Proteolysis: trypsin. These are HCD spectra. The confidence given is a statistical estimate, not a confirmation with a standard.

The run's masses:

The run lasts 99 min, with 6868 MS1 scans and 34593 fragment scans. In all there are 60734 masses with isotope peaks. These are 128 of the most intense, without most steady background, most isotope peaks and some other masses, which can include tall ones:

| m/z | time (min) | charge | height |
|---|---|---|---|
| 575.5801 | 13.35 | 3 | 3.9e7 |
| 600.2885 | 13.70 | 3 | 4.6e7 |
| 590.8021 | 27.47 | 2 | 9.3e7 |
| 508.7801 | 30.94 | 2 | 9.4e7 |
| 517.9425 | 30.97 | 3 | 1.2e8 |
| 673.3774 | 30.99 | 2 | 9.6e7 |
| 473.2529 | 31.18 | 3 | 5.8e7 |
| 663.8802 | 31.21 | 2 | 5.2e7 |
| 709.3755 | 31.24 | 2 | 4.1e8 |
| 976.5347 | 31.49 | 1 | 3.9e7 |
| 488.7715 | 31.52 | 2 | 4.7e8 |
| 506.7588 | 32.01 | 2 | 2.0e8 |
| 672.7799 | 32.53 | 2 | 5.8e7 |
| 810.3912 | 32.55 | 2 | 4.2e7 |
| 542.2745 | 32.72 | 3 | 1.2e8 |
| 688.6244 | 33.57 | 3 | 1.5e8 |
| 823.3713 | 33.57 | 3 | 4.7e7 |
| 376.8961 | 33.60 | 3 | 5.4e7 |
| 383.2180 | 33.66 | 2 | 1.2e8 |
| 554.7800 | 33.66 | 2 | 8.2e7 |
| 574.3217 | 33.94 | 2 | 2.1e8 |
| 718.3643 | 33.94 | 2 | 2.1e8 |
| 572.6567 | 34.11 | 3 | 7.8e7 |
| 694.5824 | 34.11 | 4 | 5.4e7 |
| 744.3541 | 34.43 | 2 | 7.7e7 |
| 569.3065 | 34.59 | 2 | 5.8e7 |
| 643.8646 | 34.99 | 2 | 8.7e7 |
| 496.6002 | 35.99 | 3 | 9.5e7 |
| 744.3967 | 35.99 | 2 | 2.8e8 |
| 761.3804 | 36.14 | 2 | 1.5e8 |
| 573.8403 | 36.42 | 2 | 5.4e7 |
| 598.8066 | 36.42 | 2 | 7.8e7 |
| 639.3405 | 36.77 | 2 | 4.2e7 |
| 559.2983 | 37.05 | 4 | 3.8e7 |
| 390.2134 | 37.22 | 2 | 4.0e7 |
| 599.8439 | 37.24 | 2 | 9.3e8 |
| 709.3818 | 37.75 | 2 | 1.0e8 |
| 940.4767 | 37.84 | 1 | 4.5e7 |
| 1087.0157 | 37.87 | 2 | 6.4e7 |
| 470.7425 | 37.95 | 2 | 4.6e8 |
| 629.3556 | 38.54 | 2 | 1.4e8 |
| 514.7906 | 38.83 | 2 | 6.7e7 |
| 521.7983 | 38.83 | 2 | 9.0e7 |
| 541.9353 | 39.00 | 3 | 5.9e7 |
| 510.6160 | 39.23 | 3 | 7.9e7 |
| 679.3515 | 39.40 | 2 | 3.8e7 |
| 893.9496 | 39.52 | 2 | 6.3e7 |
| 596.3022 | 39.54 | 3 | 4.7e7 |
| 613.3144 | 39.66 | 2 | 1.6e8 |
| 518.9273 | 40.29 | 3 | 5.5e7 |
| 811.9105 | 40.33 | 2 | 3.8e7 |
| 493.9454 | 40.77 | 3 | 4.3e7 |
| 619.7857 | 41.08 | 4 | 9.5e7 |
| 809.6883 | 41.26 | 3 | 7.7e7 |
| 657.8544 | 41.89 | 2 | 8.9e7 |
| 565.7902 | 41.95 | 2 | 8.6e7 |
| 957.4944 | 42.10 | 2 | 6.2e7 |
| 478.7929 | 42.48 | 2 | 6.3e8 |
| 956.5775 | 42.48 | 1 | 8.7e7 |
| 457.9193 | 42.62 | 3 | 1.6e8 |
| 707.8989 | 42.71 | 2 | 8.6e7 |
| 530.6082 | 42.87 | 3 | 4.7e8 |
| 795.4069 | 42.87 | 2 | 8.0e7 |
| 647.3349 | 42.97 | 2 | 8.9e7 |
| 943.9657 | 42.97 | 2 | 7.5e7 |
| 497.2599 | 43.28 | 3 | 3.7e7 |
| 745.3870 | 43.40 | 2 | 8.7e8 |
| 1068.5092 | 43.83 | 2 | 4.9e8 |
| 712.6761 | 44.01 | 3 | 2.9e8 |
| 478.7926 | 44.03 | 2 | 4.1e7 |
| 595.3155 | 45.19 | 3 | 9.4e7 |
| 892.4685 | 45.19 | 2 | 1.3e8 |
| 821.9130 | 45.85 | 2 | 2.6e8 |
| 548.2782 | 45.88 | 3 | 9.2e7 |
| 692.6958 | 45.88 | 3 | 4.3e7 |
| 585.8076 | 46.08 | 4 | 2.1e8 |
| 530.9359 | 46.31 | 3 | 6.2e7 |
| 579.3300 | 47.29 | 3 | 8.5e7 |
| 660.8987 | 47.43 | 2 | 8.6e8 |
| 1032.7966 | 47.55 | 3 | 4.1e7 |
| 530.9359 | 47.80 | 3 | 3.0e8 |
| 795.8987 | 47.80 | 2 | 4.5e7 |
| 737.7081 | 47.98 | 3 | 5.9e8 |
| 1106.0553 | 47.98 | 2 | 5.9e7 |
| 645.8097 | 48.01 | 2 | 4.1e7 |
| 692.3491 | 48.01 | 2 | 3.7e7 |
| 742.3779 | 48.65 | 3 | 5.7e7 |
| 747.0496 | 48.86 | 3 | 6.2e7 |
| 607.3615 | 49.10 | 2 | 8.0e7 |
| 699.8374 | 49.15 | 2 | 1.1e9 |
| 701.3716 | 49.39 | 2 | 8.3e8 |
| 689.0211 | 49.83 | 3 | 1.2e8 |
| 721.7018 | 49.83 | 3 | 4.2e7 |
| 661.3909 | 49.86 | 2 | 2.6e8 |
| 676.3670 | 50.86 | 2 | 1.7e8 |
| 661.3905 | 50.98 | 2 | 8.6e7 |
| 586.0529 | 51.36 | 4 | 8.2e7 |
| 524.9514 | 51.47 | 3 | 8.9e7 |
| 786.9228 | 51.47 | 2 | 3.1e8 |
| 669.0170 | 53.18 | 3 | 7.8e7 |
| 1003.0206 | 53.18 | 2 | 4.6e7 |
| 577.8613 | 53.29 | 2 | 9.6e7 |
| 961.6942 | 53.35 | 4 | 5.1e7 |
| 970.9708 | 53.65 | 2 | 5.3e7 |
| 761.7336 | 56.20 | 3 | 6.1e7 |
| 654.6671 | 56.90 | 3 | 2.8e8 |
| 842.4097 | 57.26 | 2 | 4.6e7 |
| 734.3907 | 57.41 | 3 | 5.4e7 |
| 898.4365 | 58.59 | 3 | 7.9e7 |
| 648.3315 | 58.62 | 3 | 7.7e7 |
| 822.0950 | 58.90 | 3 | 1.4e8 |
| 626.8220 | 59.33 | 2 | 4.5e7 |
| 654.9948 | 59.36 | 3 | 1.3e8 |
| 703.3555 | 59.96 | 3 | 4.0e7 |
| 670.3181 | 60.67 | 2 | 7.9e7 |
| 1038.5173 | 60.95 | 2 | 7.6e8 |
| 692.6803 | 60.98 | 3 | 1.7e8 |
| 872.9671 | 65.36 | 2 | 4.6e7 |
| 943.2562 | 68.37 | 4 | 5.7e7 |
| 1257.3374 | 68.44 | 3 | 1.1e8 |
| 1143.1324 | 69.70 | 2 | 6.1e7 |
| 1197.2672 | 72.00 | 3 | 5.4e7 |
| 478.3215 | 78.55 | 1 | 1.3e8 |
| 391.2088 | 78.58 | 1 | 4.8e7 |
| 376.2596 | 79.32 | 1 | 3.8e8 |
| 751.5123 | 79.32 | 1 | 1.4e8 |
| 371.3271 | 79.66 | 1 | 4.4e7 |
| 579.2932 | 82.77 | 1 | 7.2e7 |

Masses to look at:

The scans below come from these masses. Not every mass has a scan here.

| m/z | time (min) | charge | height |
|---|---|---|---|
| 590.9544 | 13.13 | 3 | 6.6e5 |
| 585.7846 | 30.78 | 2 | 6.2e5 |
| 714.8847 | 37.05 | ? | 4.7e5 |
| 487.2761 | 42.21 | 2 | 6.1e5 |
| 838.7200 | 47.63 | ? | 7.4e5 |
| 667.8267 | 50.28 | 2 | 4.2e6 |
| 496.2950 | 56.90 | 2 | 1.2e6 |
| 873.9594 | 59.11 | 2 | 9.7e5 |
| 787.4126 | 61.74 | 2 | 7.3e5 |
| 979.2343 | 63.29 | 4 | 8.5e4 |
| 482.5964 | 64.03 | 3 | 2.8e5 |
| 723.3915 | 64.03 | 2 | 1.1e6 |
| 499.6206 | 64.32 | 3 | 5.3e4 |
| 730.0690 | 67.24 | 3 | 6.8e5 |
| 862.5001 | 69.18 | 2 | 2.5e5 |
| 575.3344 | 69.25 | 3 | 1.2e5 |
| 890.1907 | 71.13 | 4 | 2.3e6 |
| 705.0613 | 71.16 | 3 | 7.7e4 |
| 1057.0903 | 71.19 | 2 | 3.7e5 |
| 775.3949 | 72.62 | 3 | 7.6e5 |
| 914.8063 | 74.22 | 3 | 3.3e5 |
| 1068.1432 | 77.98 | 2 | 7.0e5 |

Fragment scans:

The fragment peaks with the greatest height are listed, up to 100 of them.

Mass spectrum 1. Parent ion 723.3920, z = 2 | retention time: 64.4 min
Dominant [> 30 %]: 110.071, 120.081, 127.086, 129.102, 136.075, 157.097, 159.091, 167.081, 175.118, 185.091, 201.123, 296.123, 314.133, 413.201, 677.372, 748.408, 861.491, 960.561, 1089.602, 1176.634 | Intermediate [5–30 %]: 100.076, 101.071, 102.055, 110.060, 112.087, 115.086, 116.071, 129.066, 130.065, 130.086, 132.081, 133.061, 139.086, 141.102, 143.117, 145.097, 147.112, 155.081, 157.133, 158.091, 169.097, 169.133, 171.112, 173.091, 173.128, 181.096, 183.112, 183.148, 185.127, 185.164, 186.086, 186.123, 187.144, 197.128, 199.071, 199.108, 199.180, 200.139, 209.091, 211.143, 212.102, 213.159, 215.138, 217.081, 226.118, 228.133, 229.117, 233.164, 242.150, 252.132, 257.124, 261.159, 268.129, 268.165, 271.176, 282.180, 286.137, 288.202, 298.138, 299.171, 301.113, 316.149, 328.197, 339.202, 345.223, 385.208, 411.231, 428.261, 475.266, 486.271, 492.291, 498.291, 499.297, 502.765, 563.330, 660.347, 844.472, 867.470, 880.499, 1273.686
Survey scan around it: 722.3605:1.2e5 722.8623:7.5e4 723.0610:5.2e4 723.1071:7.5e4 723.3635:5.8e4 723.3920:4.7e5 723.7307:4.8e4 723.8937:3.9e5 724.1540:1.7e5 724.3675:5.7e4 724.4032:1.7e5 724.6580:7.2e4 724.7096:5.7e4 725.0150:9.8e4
Peptide matches:
#1 ATPSEVLANAFGLR | 99%
Matched peaks: 175.118 [y(1)] | 288.202 [y(2)] | 345.223 [y(3)] | 492.291 [y(4)] | 563.330 [y(5)] | 677.372 [y(6)] | 748.408 [y(7)] | 861.491 [y(8)] | 960.561 [y(9)] | 1089.602 [y(10)] | 1176.634 [y(11)] | 1273.686 [y(12)] | 173.091 [b(2)] | 158.091 [y(1)-17] | 271.176 [y(2)-17] | 328.197 [y(3)-17] | 475.266 [y(4)-17] | 660.347 [y(6)-17] | 844.472 [y(8)-17] | 155.081 [b(2)-18] | 252.132 [b(3)-18] | 145.097 [a(2)] | 242.150 [a(3)] | 257.124 [internal ANA] | 268.129 [internal TPS-18] | 286.137 [internal TPS] | 296.123 [internal PSE-18] | 298.138 [internal SEV-18] | 299.171 [internal LAN] | 314.133 [internal PSE] | 316.149 [internal SEV] | 413.201 [internal PSEV] | 102.055 [Imm-E] | 112.087 [Imm-R-17] | 120.081 [Imm-F]

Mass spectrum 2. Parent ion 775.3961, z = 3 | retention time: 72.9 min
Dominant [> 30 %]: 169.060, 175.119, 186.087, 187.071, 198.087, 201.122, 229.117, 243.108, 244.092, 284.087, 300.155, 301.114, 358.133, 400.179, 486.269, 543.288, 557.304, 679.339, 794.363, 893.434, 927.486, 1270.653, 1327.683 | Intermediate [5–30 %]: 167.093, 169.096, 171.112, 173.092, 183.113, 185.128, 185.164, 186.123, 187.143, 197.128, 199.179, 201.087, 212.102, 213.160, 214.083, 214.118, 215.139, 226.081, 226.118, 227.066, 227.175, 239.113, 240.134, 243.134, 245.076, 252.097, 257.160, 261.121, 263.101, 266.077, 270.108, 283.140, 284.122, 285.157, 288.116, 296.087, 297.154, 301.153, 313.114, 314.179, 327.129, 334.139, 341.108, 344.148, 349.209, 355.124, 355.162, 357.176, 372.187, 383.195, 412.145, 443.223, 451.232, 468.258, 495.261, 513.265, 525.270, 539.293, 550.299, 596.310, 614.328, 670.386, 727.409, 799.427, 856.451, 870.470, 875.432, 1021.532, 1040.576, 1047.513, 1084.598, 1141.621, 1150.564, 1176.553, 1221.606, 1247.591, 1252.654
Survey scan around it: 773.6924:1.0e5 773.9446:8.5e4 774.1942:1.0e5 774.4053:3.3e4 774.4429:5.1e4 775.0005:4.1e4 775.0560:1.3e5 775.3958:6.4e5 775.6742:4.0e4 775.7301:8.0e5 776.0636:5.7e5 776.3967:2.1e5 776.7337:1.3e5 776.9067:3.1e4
Peptide matches:
#1 GQDAGGVLDAIGETIAE[Carbamidomethyl]IAHTTK | 50%
#2 GQDAGGVLDAIGETIAEIAH[Carbamidomethyl]TTK | 20%
#3 none of these | 30%
These differ only in where the modification sits.
Matched peaks, assuming the first: 349.209 [y(3)] | 486.269 [y(4)] | 557.304 [y(5)] | 670.386 [y(6)] | 856.451 [y(7)] | 927.486 [y(8)] | 1040.576 [y(9)] | 1141.621 [y(10)] | 1270.653 [y(11)] | 1327.683 [y(12)] | 870.470 [y(16)^2+] | 186.087 [b(2)] | 301.114 [b(3)] | 468.258 [y(4)-18] | 539.293 [y(5)-18] | 1252.654 [y(11)-18] | 169.060 [b(2)-17] | 284.087 [b(3)-17] | 355.124 [b(4)-17] | 412.145 [b(5)-17] | 214.118 [internal GGV] | 244.092 [internal DAG] | 285.157 [internal AGGV] | 300.155 [internal LDA] | 357.176 [internal DAIG]

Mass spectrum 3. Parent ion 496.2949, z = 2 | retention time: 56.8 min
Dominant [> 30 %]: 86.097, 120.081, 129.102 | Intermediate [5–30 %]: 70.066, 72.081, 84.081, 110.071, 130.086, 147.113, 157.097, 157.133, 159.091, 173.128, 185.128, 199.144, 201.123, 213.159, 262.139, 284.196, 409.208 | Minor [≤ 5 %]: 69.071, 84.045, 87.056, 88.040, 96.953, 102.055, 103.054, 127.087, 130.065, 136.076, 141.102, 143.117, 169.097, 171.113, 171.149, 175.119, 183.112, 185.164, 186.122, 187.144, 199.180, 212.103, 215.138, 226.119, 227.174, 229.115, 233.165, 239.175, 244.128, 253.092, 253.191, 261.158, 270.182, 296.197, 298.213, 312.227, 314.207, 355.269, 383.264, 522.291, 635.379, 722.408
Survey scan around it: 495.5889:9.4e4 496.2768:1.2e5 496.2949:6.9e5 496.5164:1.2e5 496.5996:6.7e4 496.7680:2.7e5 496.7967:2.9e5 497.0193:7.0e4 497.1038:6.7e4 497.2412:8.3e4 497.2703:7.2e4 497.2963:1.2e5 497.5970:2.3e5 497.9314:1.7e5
Peptide matches:
#1 GVISLIFDK | 99%
Matched peaks: 147.113 [y(1)] | 262.139 [y(2)] | 409.208 [y(3)] | 522.291 [y(4)] | 635.379 [y(5)] | 722.408 [y(6)] | 157.097 [b(2)] | 270.182 [b(3)] | 130.086 [y(1)-17] | 244.128 [y(2)-18] | 129.102 [a(2)] | 173.128 [internal IS-28] | 183.112 [internal IS-18] | 185.164 [internal VI-28] | 199.180 [internal LI-28] | 201.123 [internal IS] | 213.159 [internal VI] | 227.174 [internal LI] | 233.165 [internal IF-28] | 261.158 [internal IF] | 296.197 [internal ISL-18] | 314.207 [internal ISL] | 72.081 [Imm-V] | 84.081 [Imm-K-17] | 86.097 [Imm-L/I] | 88.040 [Imm-D] | 120.081 [Imm-F]

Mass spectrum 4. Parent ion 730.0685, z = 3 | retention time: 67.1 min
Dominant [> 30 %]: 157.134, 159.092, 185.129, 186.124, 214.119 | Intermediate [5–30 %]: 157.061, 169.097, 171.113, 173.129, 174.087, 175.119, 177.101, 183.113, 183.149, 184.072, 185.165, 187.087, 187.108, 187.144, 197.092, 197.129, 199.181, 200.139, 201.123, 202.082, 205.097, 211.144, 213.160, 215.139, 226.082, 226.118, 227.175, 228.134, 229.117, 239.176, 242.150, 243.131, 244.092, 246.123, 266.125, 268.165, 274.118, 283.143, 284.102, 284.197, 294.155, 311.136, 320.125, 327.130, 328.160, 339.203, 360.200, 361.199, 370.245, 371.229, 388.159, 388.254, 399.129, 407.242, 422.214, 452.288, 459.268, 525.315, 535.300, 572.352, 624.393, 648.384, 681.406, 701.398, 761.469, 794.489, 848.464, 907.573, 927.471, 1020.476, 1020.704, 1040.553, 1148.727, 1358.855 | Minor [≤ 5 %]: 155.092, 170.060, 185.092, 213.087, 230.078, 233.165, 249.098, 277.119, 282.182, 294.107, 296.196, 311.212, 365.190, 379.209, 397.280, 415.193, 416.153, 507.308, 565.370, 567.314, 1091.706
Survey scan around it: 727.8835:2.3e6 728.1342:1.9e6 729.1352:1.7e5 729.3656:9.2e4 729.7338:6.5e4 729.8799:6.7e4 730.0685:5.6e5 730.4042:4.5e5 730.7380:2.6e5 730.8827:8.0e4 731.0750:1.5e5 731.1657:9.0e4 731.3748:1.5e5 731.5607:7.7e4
Peptide matches:
#1 NVNSWNDPLGALIIGVHQLK | 99%
Matched peaks: 388.254 [y(3)] | 525.315 [y(4)] | 624.393 [y(5)] | 681.406 [y(6)] | 794.489 [y(7)] | 907.573 [y(8)] | 1091.706 [y(10)] | 1148.727 [y(11)] | 1358.855 [y(13)] | 214.119 [b(2)] | 328.160 [b(3)] | 415.193 [b(4)] | 370.245 [y(3)-18] | 371.229 [y(3)-17] | 507.308 [y(4)-18] | 197.092 [b(2)-17] | 311.136 [b(3)-17] | 186.124 [a(2)] | 242.150 [internal LGA] | 268.165 [internal PLG] | 284.197 [internal IIG] | 294.155 [internal GVH] | 327.130 [internal NDP] | 339.203 [internal PLGA] | 379.209 [internal HQL] | 388.159 [internal NSW] | 397.280 [internal LIIG] | 407.242 [internal IGVH] | 422.214 [internal GVHQ] | 452.288 [internal PLGAL] | 565.370 [internal PLGALI] | 159.092 [Imm-W]

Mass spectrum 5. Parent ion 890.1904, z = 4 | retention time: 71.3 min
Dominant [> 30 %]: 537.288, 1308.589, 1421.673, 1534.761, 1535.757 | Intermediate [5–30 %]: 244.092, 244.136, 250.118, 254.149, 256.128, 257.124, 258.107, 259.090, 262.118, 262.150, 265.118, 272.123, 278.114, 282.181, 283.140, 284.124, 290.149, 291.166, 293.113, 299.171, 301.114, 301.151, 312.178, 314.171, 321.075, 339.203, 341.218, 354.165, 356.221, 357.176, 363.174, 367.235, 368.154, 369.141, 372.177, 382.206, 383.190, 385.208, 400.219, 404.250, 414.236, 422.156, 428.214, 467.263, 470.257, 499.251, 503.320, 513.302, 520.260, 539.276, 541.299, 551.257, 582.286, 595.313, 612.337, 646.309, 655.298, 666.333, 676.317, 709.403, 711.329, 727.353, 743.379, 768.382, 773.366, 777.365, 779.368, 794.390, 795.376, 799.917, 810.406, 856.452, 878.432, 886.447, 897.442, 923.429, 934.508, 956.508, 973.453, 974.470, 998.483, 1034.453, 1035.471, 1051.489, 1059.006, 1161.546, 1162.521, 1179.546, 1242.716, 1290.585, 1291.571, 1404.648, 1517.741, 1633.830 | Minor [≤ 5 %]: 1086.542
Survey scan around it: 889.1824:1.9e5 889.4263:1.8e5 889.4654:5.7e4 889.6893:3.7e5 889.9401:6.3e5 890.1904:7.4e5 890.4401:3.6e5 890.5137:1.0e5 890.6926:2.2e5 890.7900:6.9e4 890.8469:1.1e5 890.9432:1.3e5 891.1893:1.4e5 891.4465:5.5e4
Peptide matches:
#1 VDAFELSVDN[Deamidated]LSVAEYLRLKEELVDGQC[Carbamidomethyl]TDK isolated at M+1 | 35%
#2 none of these | 65%
Matched peaks: 1035.471 [y(9)] | 1421.673 [y(12)] | 711.329 [y(12)^2+] | 1534.761 [y(13)] | 1517.741 [b(27)^2+] | 1404.648 [y(12)-17] | 1535.757 [y(13) 13C]

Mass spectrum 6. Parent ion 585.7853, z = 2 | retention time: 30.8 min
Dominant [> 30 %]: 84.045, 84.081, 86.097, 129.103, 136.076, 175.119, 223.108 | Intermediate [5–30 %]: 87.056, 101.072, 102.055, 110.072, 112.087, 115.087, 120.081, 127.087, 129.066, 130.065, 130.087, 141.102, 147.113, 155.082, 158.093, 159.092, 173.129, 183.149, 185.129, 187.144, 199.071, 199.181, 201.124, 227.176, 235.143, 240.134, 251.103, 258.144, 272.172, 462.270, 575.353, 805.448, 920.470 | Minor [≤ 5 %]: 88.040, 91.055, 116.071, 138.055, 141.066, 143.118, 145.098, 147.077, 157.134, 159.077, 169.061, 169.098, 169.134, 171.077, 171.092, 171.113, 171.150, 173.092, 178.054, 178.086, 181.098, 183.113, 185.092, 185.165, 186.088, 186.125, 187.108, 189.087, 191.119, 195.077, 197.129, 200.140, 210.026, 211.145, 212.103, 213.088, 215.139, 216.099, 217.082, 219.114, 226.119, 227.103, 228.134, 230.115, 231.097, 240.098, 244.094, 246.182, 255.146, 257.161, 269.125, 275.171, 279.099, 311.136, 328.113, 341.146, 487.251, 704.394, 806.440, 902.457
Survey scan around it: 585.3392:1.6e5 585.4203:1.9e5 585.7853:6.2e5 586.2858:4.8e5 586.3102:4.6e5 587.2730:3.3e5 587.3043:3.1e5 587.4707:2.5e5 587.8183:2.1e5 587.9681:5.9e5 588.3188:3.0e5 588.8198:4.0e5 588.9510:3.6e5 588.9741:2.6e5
Peptide matches:
#1 SYDTEISSLR | 99%
Matched peaks: 175.119 [y(1)] | 462.270 [y(4)] | 575.353 [y(5)] | 704.394 [y(6)] | 805.448 [y(7)] | 920.470 [y(8)] | 251.103 [b(2)] | 158.093 [y(1)-17] | 902.457 [y(8)-18] | 223.108 [a(2)] | 84.045 [Imm-E-18] | 86.097 [Imm-L/I] | 88.040 [Imm-D] | 102.055 [Imm-E] | 112.087 [Imm-R-17] | 136.076 [Imm-Y]

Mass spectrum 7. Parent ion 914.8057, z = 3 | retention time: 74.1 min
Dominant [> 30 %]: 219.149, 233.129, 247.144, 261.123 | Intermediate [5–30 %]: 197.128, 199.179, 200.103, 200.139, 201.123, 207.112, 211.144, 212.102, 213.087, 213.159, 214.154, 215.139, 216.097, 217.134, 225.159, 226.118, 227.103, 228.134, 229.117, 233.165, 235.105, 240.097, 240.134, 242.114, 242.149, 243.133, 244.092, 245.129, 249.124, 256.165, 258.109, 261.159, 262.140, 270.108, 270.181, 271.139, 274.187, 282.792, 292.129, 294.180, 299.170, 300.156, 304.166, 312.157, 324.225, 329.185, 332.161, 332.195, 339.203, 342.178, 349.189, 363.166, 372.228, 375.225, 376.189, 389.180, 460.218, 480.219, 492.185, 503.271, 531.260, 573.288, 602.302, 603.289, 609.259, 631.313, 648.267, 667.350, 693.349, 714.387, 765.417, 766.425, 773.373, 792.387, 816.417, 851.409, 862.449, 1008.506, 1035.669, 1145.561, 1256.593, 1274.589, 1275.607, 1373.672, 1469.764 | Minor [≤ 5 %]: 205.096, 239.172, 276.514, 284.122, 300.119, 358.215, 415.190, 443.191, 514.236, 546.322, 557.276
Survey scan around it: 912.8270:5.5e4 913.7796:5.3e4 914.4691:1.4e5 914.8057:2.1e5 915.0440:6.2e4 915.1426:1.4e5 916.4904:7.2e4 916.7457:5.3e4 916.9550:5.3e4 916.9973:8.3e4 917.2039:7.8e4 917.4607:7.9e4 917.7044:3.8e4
Peptide matches:
#1 VFFPYAQAAIFLVEHGADVYQIDK isolated at M+1 | 45%
#2 VFFPYAQAALFLVEHGADVYQIDK isolated at M+1 | 45%
Mass alone cannot separate the I and L versions.
Matched peaks, assuming the first: 262.140 [y(2)] | 375.225 [y(3)] | 765.417 [y(6)] | 1008.506 [y(9)] | 1145.561 [y(10)] | 573.288 [y(10)^2+] | 1274.589 [y(11)] | 1373.672 [y(12)] | 247.144 [b(2)] | 1256.593 [y(11)-18] | 219.149 [a(2)] | 244.092 [internal GAD] | 256.165 [internal AAI] | 271.139 [internal AQA] | 332.161 [internal PYA] | 332.195 [internal AIF] | 342.178 [internal AQAA] | 363.166 [internal YAQ] | 460.218 [internal PYAQ] | 531.260 [internal PYAQA] | 766.425 [y(6) 13C]

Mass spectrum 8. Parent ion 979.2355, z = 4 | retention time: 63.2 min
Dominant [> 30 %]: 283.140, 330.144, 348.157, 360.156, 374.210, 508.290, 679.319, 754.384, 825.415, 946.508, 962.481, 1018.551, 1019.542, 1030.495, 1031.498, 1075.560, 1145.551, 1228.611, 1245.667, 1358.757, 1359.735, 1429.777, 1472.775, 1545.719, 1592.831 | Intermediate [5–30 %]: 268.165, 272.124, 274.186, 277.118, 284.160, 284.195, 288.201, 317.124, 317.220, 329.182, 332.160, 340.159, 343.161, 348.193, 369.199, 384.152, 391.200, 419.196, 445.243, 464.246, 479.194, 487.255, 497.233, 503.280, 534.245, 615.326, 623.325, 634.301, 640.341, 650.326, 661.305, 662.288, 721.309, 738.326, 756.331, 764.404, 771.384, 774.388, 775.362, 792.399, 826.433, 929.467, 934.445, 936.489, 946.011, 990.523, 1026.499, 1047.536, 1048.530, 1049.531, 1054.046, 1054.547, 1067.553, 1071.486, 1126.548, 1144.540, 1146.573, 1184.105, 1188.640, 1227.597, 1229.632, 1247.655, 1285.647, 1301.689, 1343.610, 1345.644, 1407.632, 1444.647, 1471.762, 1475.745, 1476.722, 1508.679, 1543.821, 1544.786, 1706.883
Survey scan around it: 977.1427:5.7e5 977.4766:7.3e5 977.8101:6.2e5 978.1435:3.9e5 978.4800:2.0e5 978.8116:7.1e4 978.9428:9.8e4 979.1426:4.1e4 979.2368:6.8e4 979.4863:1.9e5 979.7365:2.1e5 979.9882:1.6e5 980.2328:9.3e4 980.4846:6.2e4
Peptide matches:
#1 SLM[Oxidation]APYLPQGGTGGGGSPYSEGGALYALGLIHANHGEGIK | 90%
Matched peaks: 317.220 [y(3)] | 503.280 [y(5)] | 640.341 [y(6)] | 754.384 [y(7)] | 825.415 [y(8)] | 962.481 [y(9)] | 1075.560 [y(10)] | 1188.640 [y(11)] | 1245.667 [y(12)] | 1358.757 [y(13)] | 1429.777 [y(14)] | 1592.831 [y(15)] | 946.011 [y(19)^2+] | 1054.046 [y(21)^2+] | 1184.105 [y(23)^2+] | 348.157 [b(3)] | 419.196 [b(4)] | 679.319 [b(6)] | 792.399 [b(7)] | 284.160 [b(3)-64] | 330.144 [b(3)-18] | 661.305 [b(6)-18] | 774.388 [b(7)-18] | 1067.553 [b(11)-64] | 391.200 [a(4)] | 764.404 [a(7)] | 283.140 [internal PQG] | 284.195 [internal LGL] | 332.160 [internal LM[Oxidation]A] | 340.159 [internal PQGG] | 348.193 [internal ALY] | 445.243 [internal APYL] | 479.194 [internal M[Oxidation]APY] | 946.508 [y(19)^2+ 13C] | 1054.547 [y(21)^2+ 13C]

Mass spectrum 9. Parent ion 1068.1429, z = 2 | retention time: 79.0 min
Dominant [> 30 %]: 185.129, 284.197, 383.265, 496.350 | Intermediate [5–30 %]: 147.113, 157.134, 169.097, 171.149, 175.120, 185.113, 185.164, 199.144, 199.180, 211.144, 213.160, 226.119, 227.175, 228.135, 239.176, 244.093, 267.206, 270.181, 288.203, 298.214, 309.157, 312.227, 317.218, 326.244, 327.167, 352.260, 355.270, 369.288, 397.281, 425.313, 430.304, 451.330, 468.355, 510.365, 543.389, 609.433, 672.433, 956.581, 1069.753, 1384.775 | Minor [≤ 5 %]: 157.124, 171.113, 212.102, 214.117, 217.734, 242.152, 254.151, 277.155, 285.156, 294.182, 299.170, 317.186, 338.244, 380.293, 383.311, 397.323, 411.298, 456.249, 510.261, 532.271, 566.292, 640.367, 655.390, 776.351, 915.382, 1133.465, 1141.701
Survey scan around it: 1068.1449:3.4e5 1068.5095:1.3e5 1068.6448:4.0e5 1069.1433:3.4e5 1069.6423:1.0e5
Peptide matches: unassigned

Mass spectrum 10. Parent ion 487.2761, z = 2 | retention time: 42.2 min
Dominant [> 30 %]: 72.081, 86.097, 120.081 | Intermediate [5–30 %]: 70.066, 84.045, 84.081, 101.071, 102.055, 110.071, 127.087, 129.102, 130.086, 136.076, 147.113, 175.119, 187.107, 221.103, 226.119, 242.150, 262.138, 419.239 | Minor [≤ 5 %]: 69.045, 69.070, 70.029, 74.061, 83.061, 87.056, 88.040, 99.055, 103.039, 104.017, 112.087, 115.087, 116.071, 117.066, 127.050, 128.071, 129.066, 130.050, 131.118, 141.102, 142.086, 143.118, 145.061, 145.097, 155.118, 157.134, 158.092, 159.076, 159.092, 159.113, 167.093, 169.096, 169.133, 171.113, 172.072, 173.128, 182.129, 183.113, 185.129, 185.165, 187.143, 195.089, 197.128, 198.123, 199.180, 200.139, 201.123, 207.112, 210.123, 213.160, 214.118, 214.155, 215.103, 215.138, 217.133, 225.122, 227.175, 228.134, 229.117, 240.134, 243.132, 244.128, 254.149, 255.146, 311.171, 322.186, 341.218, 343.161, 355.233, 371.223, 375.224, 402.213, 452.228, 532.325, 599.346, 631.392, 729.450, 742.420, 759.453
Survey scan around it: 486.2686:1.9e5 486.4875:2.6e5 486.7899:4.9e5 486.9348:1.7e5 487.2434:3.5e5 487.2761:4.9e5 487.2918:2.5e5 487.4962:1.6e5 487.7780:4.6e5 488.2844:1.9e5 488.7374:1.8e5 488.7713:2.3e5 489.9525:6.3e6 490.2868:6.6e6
Peptide matches:
#1 DVQVLPFR | 99%
Matched peaks: 175.119 [y(1)] | 322.186 [y(2)] | 419.239 [y(3)] | 532.325 [y(4)] | 631.392 [y(5)] | 759.453 [y(6)] | 215.103 [b(2)] | 343.161 [b(3)] | 158.092 [y(1)-17] | 402.213 [y(3)-17] | 742.420 [y(6)-17] | 88.040 [a(1)] | 187.107 [a(2)] | 185.165 [internal VL-28] | 200.139 [internal VQ-28] | 213.160 [internal VL] | 228.134 [internal VQ] | 341.218 [internal QVL] | 70.066 [Imm-P] | 72.081 [Imm-V] | 84.045 [Imm-Q-17] | 86.097 [Imm-L/I] | 101.071 [Imm-Q] | 112.087 [Imm-R-17] | 120.081 [Imm-F]

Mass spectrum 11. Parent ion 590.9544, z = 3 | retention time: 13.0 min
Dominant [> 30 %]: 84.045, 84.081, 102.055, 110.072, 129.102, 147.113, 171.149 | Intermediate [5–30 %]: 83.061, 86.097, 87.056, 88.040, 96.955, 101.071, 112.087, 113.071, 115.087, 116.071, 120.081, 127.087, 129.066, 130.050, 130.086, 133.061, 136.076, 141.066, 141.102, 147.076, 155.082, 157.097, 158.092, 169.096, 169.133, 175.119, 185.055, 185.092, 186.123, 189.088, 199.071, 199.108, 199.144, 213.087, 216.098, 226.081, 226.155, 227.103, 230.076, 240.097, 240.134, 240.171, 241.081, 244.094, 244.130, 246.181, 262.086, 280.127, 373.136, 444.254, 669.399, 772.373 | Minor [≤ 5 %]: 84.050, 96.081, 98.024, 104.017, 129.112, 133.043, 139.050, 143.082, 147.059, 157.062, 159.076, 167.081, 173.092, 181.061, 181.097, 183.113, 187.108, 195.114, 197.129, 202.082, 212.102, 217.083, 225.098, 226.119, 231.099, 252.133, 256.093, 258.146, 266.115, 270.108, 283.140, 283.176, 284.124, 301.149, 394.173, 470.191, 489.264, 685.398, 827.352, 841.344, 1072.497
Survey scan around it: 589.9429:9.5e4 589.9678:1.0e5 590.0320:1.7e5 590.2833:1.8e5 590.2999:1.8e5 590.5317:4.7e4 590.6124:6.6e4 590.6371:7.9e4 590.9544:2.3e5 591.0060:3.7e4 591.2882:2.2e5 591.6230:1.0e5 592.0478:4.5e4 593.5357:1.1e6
Peptide matches:
#1 VVNEEQGDKGPEGADVK | 65%
#2 none of these | 35%
Matched peaks: 147.113 [y(1)] | 246.181 [y(2)] | 489.264 [y(5)] | 199.144 [b(2)] | 129.102 [y(1)-18] | 130.086 [y(1)-17] | 171.149 [a(2)] | 84.045 [Imm-E-18] | 84.081 [Imm-K-17] | 87.056 [Imm-N] | 88.040 [Imm-D] | 101.071 [Imm-Q] | 102.055 [Imm-E]

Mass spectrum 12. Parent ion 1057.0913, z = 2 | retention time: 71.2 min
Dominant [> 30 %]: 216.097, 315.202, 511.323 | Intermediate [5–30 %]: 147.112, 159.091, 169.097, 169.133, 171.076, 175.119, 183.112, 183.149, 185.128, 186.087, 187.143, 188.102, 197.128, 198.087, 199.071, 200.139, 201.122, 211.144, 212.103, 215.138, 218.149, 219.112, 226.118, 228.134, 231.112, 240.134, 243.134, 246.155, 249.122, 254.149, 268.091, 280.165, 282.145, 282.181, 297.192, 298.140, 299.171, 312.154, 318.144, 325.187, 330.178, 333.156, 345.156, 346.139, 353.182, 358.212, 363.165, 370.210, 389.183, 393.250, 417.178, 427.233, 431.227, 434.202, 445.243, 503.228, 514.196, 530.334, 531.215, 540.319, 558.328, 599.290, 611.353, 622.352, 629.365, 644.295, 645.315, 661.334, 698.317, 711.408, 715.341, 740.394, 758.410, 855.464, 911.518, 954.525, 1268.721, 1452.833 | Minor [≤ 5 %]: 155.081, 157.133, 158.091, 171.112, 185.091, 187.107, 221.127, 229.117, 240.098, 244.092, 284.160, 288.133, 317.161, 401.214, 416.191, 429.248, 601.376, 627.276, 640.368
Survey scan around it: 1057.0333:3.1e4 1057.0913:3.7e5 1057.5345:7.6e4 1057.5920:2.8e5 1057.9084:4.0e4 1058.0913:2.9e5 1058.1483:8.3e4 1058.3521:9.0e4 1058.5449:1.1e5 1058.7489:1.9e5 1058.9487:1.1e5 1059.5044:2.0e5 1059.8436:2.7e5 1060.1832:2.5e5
Peptide matches:
#1 NTFANLALPLFSIAEPVPAK | 99%
Matched peaks: 147.112 [y(1)] | 218.149 [y(2)] | 315.202 [y(3)] | 511.323 [y(5)] | 640.368 [y(6)] | 711.408 [y(7)] | 911.518 [y(9)] | 1268.721 [y(12)] | 1452.833 [y(14)] | 216.097 [b(2)] | 363.165 [b(3)] | 434.202 [b(4)] | 661.334 [b(6)] | 200.139 [y(2)-18] | 201.122 [y(2)-17] | 297.192 [y(3)-18] | 622.352 [y(6)-18] | 198.087 [b(2)-18] | 199.071 [b(2)-17] | 345.156 [b(3)-18] | 346.139 [b(3)-17] | 416.191 [b(4)-18] | 417.178 [b(4)-17] | 531.215 [b(5)-17] | 715.341 [b(7)-17] | 188.102 [a(2)] | 282.181 [internal ALP] | 298.140 [internal AEP] | 299.171 [internal ANL] | 333.156 [internal FAN] | 358.212 [internal PLF] | 370.210 [internal ANLA] | 445.243 [internal PLFS] | 558.328 [internal PLFSI] | 629.365 [internal PLFSIA]

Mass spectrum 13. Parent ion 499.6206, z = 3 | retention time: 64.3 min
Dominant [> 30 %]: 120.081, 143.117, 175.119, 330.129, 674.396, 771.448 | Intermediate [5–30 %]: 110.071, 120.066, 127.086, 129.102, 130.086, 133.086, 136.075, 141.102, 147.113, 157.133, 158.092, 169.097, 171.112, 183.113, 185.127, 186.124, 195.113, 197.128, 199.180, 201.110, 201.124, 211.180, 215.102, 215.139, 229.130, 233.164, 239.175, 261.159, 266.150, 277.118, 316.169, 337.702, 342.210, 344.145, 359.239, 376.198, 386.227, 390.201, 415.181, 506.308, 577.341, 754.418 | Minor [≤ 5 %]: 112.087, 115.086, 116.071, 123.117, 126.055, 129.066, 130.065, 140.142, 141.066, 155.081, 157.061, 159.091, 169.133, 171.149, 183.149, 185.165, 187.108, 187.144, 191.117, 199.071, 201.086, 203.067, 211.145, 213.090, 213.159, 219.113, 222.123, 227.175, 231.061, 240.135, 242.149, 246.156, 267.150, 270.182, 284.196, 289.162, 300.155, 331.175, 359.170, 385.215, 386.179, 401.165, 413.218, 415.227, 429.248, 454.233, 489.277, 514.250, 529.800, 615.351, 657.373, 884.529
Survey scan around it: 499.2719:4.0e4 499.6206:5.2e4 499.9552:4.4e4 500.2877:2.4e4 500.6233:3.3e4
Peptide matches:
#1 AVVDDILPPAFLAR | 95%
Matched peaks: 175.119 [y(1)] | 246.156 [y(2)] | 359.239 [y(3)] | 506.308 [y(4)] | 577.341 [y(5)] | 674.396 [y(6)] | 337.702 [y(6)^2+] | 771.448 [y(7)] | 386.227 [y(7)^2+] | 884.529 [y(8)] | 171.112 [b(2)] | 270.182 [b(3)] | 158.092 [y(1)-17] | 229.130 [y(2)-17] | 342.210 [y(3)-17] | 489.277 [y(4)-17] | 657.373 [y(6)-17] | 754.418 [y(7)-17] | 143.117 [a(2)] | 141.102 [internal PA-28] | 157.133 [internal LA-28] | 169.097 [internal PA] | 183.149 [internal LP-28] | 185.127 [internal LA] | 187.108 [internal VD-28] | 191.117 [internal AF-28] | 195.113 [internal PP] | 199.180 [internal IL-28] | 203.067 [internal DD-28] | 211.145 [internal LP] | 215.102 [internal VD] | 219.113 [internal AF] | 227.175 [internal IL] | 231.061 [internal DD] | 233.164 [internal FL-28] | 261.159 [internal FL] | 266.150 [internal PPA] | 330.129 [internal VDD] | 344.145 [internal DDI] | 413.218 [internal PPAF] | 429.248 [internal PAFL] | 112.087 [Imm-R-17] | 120.081 [Imm-F]

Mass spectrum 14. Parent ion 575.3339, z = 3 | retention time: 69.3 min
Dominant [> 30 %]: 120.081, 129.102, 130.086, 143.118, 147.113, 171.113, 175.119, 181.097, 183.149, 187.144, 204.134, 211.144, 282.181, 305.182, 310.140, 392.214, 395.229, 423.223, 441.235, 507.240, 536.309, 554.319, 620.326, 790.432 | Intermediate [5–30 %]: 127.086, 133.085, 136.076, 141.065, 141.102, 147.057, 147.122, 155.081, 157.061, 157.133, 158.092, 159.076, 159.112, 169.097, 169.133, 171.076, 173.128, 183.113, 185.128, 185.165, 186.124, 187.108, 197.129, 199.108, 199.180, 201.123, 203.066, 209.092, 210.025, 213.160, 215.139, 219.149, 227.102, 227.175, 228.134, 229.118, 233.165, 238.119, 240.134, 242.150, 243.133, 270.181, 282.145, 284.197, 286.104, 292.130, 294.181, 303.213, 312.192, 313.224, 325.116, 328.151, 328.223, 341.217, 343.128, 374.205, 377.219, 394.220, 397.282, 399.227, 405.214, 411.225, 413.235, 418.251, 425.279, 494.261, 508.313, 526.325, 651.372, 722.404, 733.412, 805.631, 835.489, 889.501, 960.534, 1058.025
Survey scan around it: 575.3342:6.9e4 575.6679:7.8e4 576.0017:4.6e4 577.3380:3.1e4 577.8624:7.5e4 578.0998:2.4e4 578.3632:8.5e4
Peptide matches:
#1 EPTLIPIAVGLLDSTGK | 99%
Matched peaks: 147.113 [y(1)] | 204.134 [y(2)] | 305.182 [y(3)] | 392.214 [y(4)] | 507.240 [y(5)] | 620.326 [y(6)] | 733.412 [y(7)] | 790.432 [y(8)] | 889.501 [y(9)] | 960.534 [y(10)] | 227.102 [b(2)] | 328.151 [b(3)] | 441.235 [b(4)] | 554.319 [b(5)] | 651.372 [b(6)] | 835.489 [b(8)] | 129.102 [y(1)-18] | 130.086 [y(1)-17] | 186.124 [y(2)-18] | 187.108 [y(2)-17] | 374.205 [y(4)-18] | 209.092 [b(2)-18] | 310.140 [b(3)-18] | 423.223 [b(4)-18] | 536.309 [b(5)-18] | 199.108 [a(2)] | 526.325 [a(5)] | 228.134 [internal AVG] | 270.181 [internal VGL] | 282.181 [internal PIA] | 284.197 [internal IAV] | 294.181 [internal PTL-18] | 312.192 [internal PTL] | 328.223 [internal TLI] | 341.217 [internal IAVG] | 399.227 [internal GLLD] | 425.279 [internal PTLI]

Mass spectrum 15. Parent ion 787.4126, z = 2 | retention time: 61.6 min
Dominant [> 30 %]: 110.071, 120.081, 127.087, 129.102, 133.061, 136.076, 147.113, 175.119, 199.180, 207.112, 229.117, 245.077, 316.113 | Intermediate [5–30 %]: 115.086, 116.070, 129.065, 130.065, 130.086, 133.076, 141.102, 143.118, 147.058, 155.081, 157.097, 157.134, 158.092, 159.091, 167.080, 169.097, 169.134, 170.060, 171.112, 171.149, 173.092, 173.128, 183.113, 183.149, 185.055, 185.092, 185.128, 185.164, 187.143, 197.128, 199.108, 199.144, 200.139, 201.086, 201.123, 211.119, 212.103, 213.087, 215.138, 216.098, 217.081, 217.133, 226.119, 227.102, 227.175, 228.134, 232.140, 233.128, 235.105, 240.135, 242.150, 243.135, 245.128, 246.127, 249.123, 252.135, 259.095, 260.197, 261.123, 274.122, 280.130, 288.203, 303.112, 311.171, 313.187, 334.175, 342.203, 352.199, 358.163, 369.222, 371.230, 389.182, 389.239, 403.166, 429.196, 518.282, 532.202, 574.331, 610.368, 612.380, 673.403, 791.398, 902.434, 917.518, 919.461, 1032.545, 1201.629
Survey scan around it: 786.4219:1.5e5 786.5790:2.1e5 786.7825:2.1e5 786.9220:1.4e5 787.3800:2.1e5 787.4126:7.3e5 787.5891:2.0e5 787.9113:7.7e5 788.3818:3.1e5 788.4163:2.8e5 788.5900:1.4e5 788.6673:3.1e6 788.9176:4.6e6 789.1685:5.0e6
Peptide matches:
#1 LLDEALQC[Carbamidomethyl]IEELK | 99%
Matched peaks: 147.113 [y(1)] | 260.197 [y(2)] | 389.239 [y(3)] | 518.282 [y(4)] | 791.398 [y(6)] | 919.461 [y(7)] | 1032.545 [y(8)] | 227.175 [b(2)] | 342.203 [b(3)] | 129.102 [y(1)-18] | 130.086 [y(1)-17] | 371.230 [y(3)-18] | 902.434 [y(7)-17] | 199.180 [a(2)]

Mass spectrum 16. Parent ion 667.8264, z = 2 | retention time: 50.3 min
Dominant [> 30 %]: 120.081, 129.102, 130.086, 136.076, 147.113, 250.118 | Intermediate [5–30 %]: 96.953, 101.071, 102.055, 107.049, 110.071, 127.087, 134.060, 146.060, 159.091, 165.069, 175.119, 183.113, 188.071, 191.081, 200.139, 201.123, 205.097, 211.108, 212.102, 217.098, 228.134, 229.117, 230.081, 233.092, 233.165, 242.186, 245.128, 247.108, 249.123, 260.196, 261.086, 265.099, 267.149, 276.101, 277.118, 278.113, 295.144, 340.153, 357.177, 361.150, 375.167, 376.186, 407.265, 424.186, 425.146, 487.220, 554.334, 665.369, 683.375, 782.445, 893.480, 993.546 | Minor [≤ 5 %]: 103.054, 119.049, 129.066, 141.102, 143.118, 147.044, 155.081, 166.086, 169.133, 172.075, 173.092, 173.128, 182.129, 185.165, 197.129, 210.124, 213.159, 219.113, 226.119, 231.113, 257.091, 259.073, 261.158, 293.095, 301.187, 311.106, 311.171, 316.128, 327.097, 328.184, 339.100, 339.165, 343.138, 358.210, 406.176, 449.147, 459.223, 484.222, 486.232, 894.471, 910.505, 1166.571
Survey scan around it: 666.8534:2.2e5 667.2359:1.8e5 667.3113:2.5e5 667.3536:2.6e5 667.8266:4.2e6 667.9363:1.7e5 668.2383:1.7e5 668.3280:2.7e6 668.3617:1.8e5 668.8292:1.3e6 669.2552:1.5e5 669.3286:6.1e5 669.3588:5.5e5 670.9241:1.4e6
Peptide matches:
#1 NYM[Oxidation]QVEFFLK | 99%
Matched peaks: 147.113 [y(1)] | 260.196 [y(2)] | 407.265 [y(3)] | 554.334 [y(4)] | 683.375 [y(5)] | 782.445 [y(6)] | 910.505 [y(7)] | 278.113 [b(2)] | 425.146 [b(3)] | 129.102 [y(1)-18] | 130.086 [y(1)-17] | 242.186 [y(2)-18] | 665.369 [y(5)-18] | 893.480 [y(7)-17] | 261.086 [b(2)-17] | 361.150 [b(3)-64] | 250.118 [a(2)] | 200.139 [internal QV-28] | 201.123 [internal VE-28] | 211.108 [internal VE-18] | 228.134 [internal QV] | 229.117 [internal VE] | 233.165 [internal FL-28] | 249.123 [internal EF-28] | 261.158 [internal FL] | 267.149 [internal FF-28] | 276.101 [internal M[Oxidation]Q] | 277.118 [internal EF] | 295.144 [internal FF] | 311.106 [internal YM[Oxidation]] | 339.165 [internal QVE-18] | 357.177 [internal QVE] | 375.167 [internal M[Oxidation]QV] | 376.186 [internal VEF] | 406.176 [internal EFF-18] | 424.186 [internal EFF] | 101.071 [Imm-Q] | 102.055 [Imm-E] | 120.081 [Imm-F] | 136.076 [Imm-Y]

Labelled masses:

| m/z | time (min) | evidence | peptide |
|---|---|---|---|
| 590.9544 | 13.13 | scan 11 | VVNEEQGDKGPEGADVK (uncertain) |
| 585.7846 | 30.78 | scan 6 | SYDTEISSLR |
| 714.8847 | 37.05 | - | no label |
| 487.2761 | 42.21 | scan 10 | DVQVLPFR |
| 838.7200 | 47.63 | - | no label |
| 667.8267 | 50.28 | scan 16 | NYM[Oxidation]QVEFFLK |
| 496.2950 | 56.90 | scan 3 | GVISLIFDK |
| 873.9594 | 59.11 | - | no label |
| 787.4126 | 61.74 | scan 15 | LLDEALQC[Carbamidomethyl]IEELK |
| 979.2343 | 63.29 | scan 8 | SLM[Oxidation]APYLPQGGTGGGGSPYSEGGALYALGLIHANHGEGIK |
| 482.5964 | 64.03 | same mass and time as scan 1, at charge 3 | ATPSEVLANAFGLR |
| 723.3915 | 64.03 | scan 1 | ATPSEVLANAFGLR |
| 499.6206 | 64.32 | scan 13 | AVVDDILPPAFLAR |
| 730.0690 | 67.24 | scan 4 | NVNSWNDPLGALIIGVHQLK |
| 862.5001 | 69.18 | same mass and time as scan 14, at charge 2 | EPTLIPIAVGLLDSTGK |
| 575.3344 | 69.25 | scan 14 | EPTLIPIAVGLLDSTGK |
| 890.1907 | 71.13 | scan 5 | VDAFELSVDN[Deamidated]LSVAEYLRLKEELVDGQC[Carbamidomethyl]TDK isolated at M+1 (only a guess) |
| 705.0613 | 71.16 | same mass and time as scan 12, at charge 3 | NTFANLALPLFSIAEPVPAK |
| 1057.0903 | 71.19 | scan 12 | NTFANLALPLFSIAEPVPAK |
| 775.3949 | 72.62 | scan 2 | GQDAGGVLDAIGETIAE[Carbamidomethyl]IAHTTK (uncertain) |
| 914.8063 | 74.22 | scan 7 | VFFPYAQAAIFLVEHGADVYQIDK isolated at M+1 (I or L uncertain) |
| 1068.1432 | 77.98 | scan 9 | no label |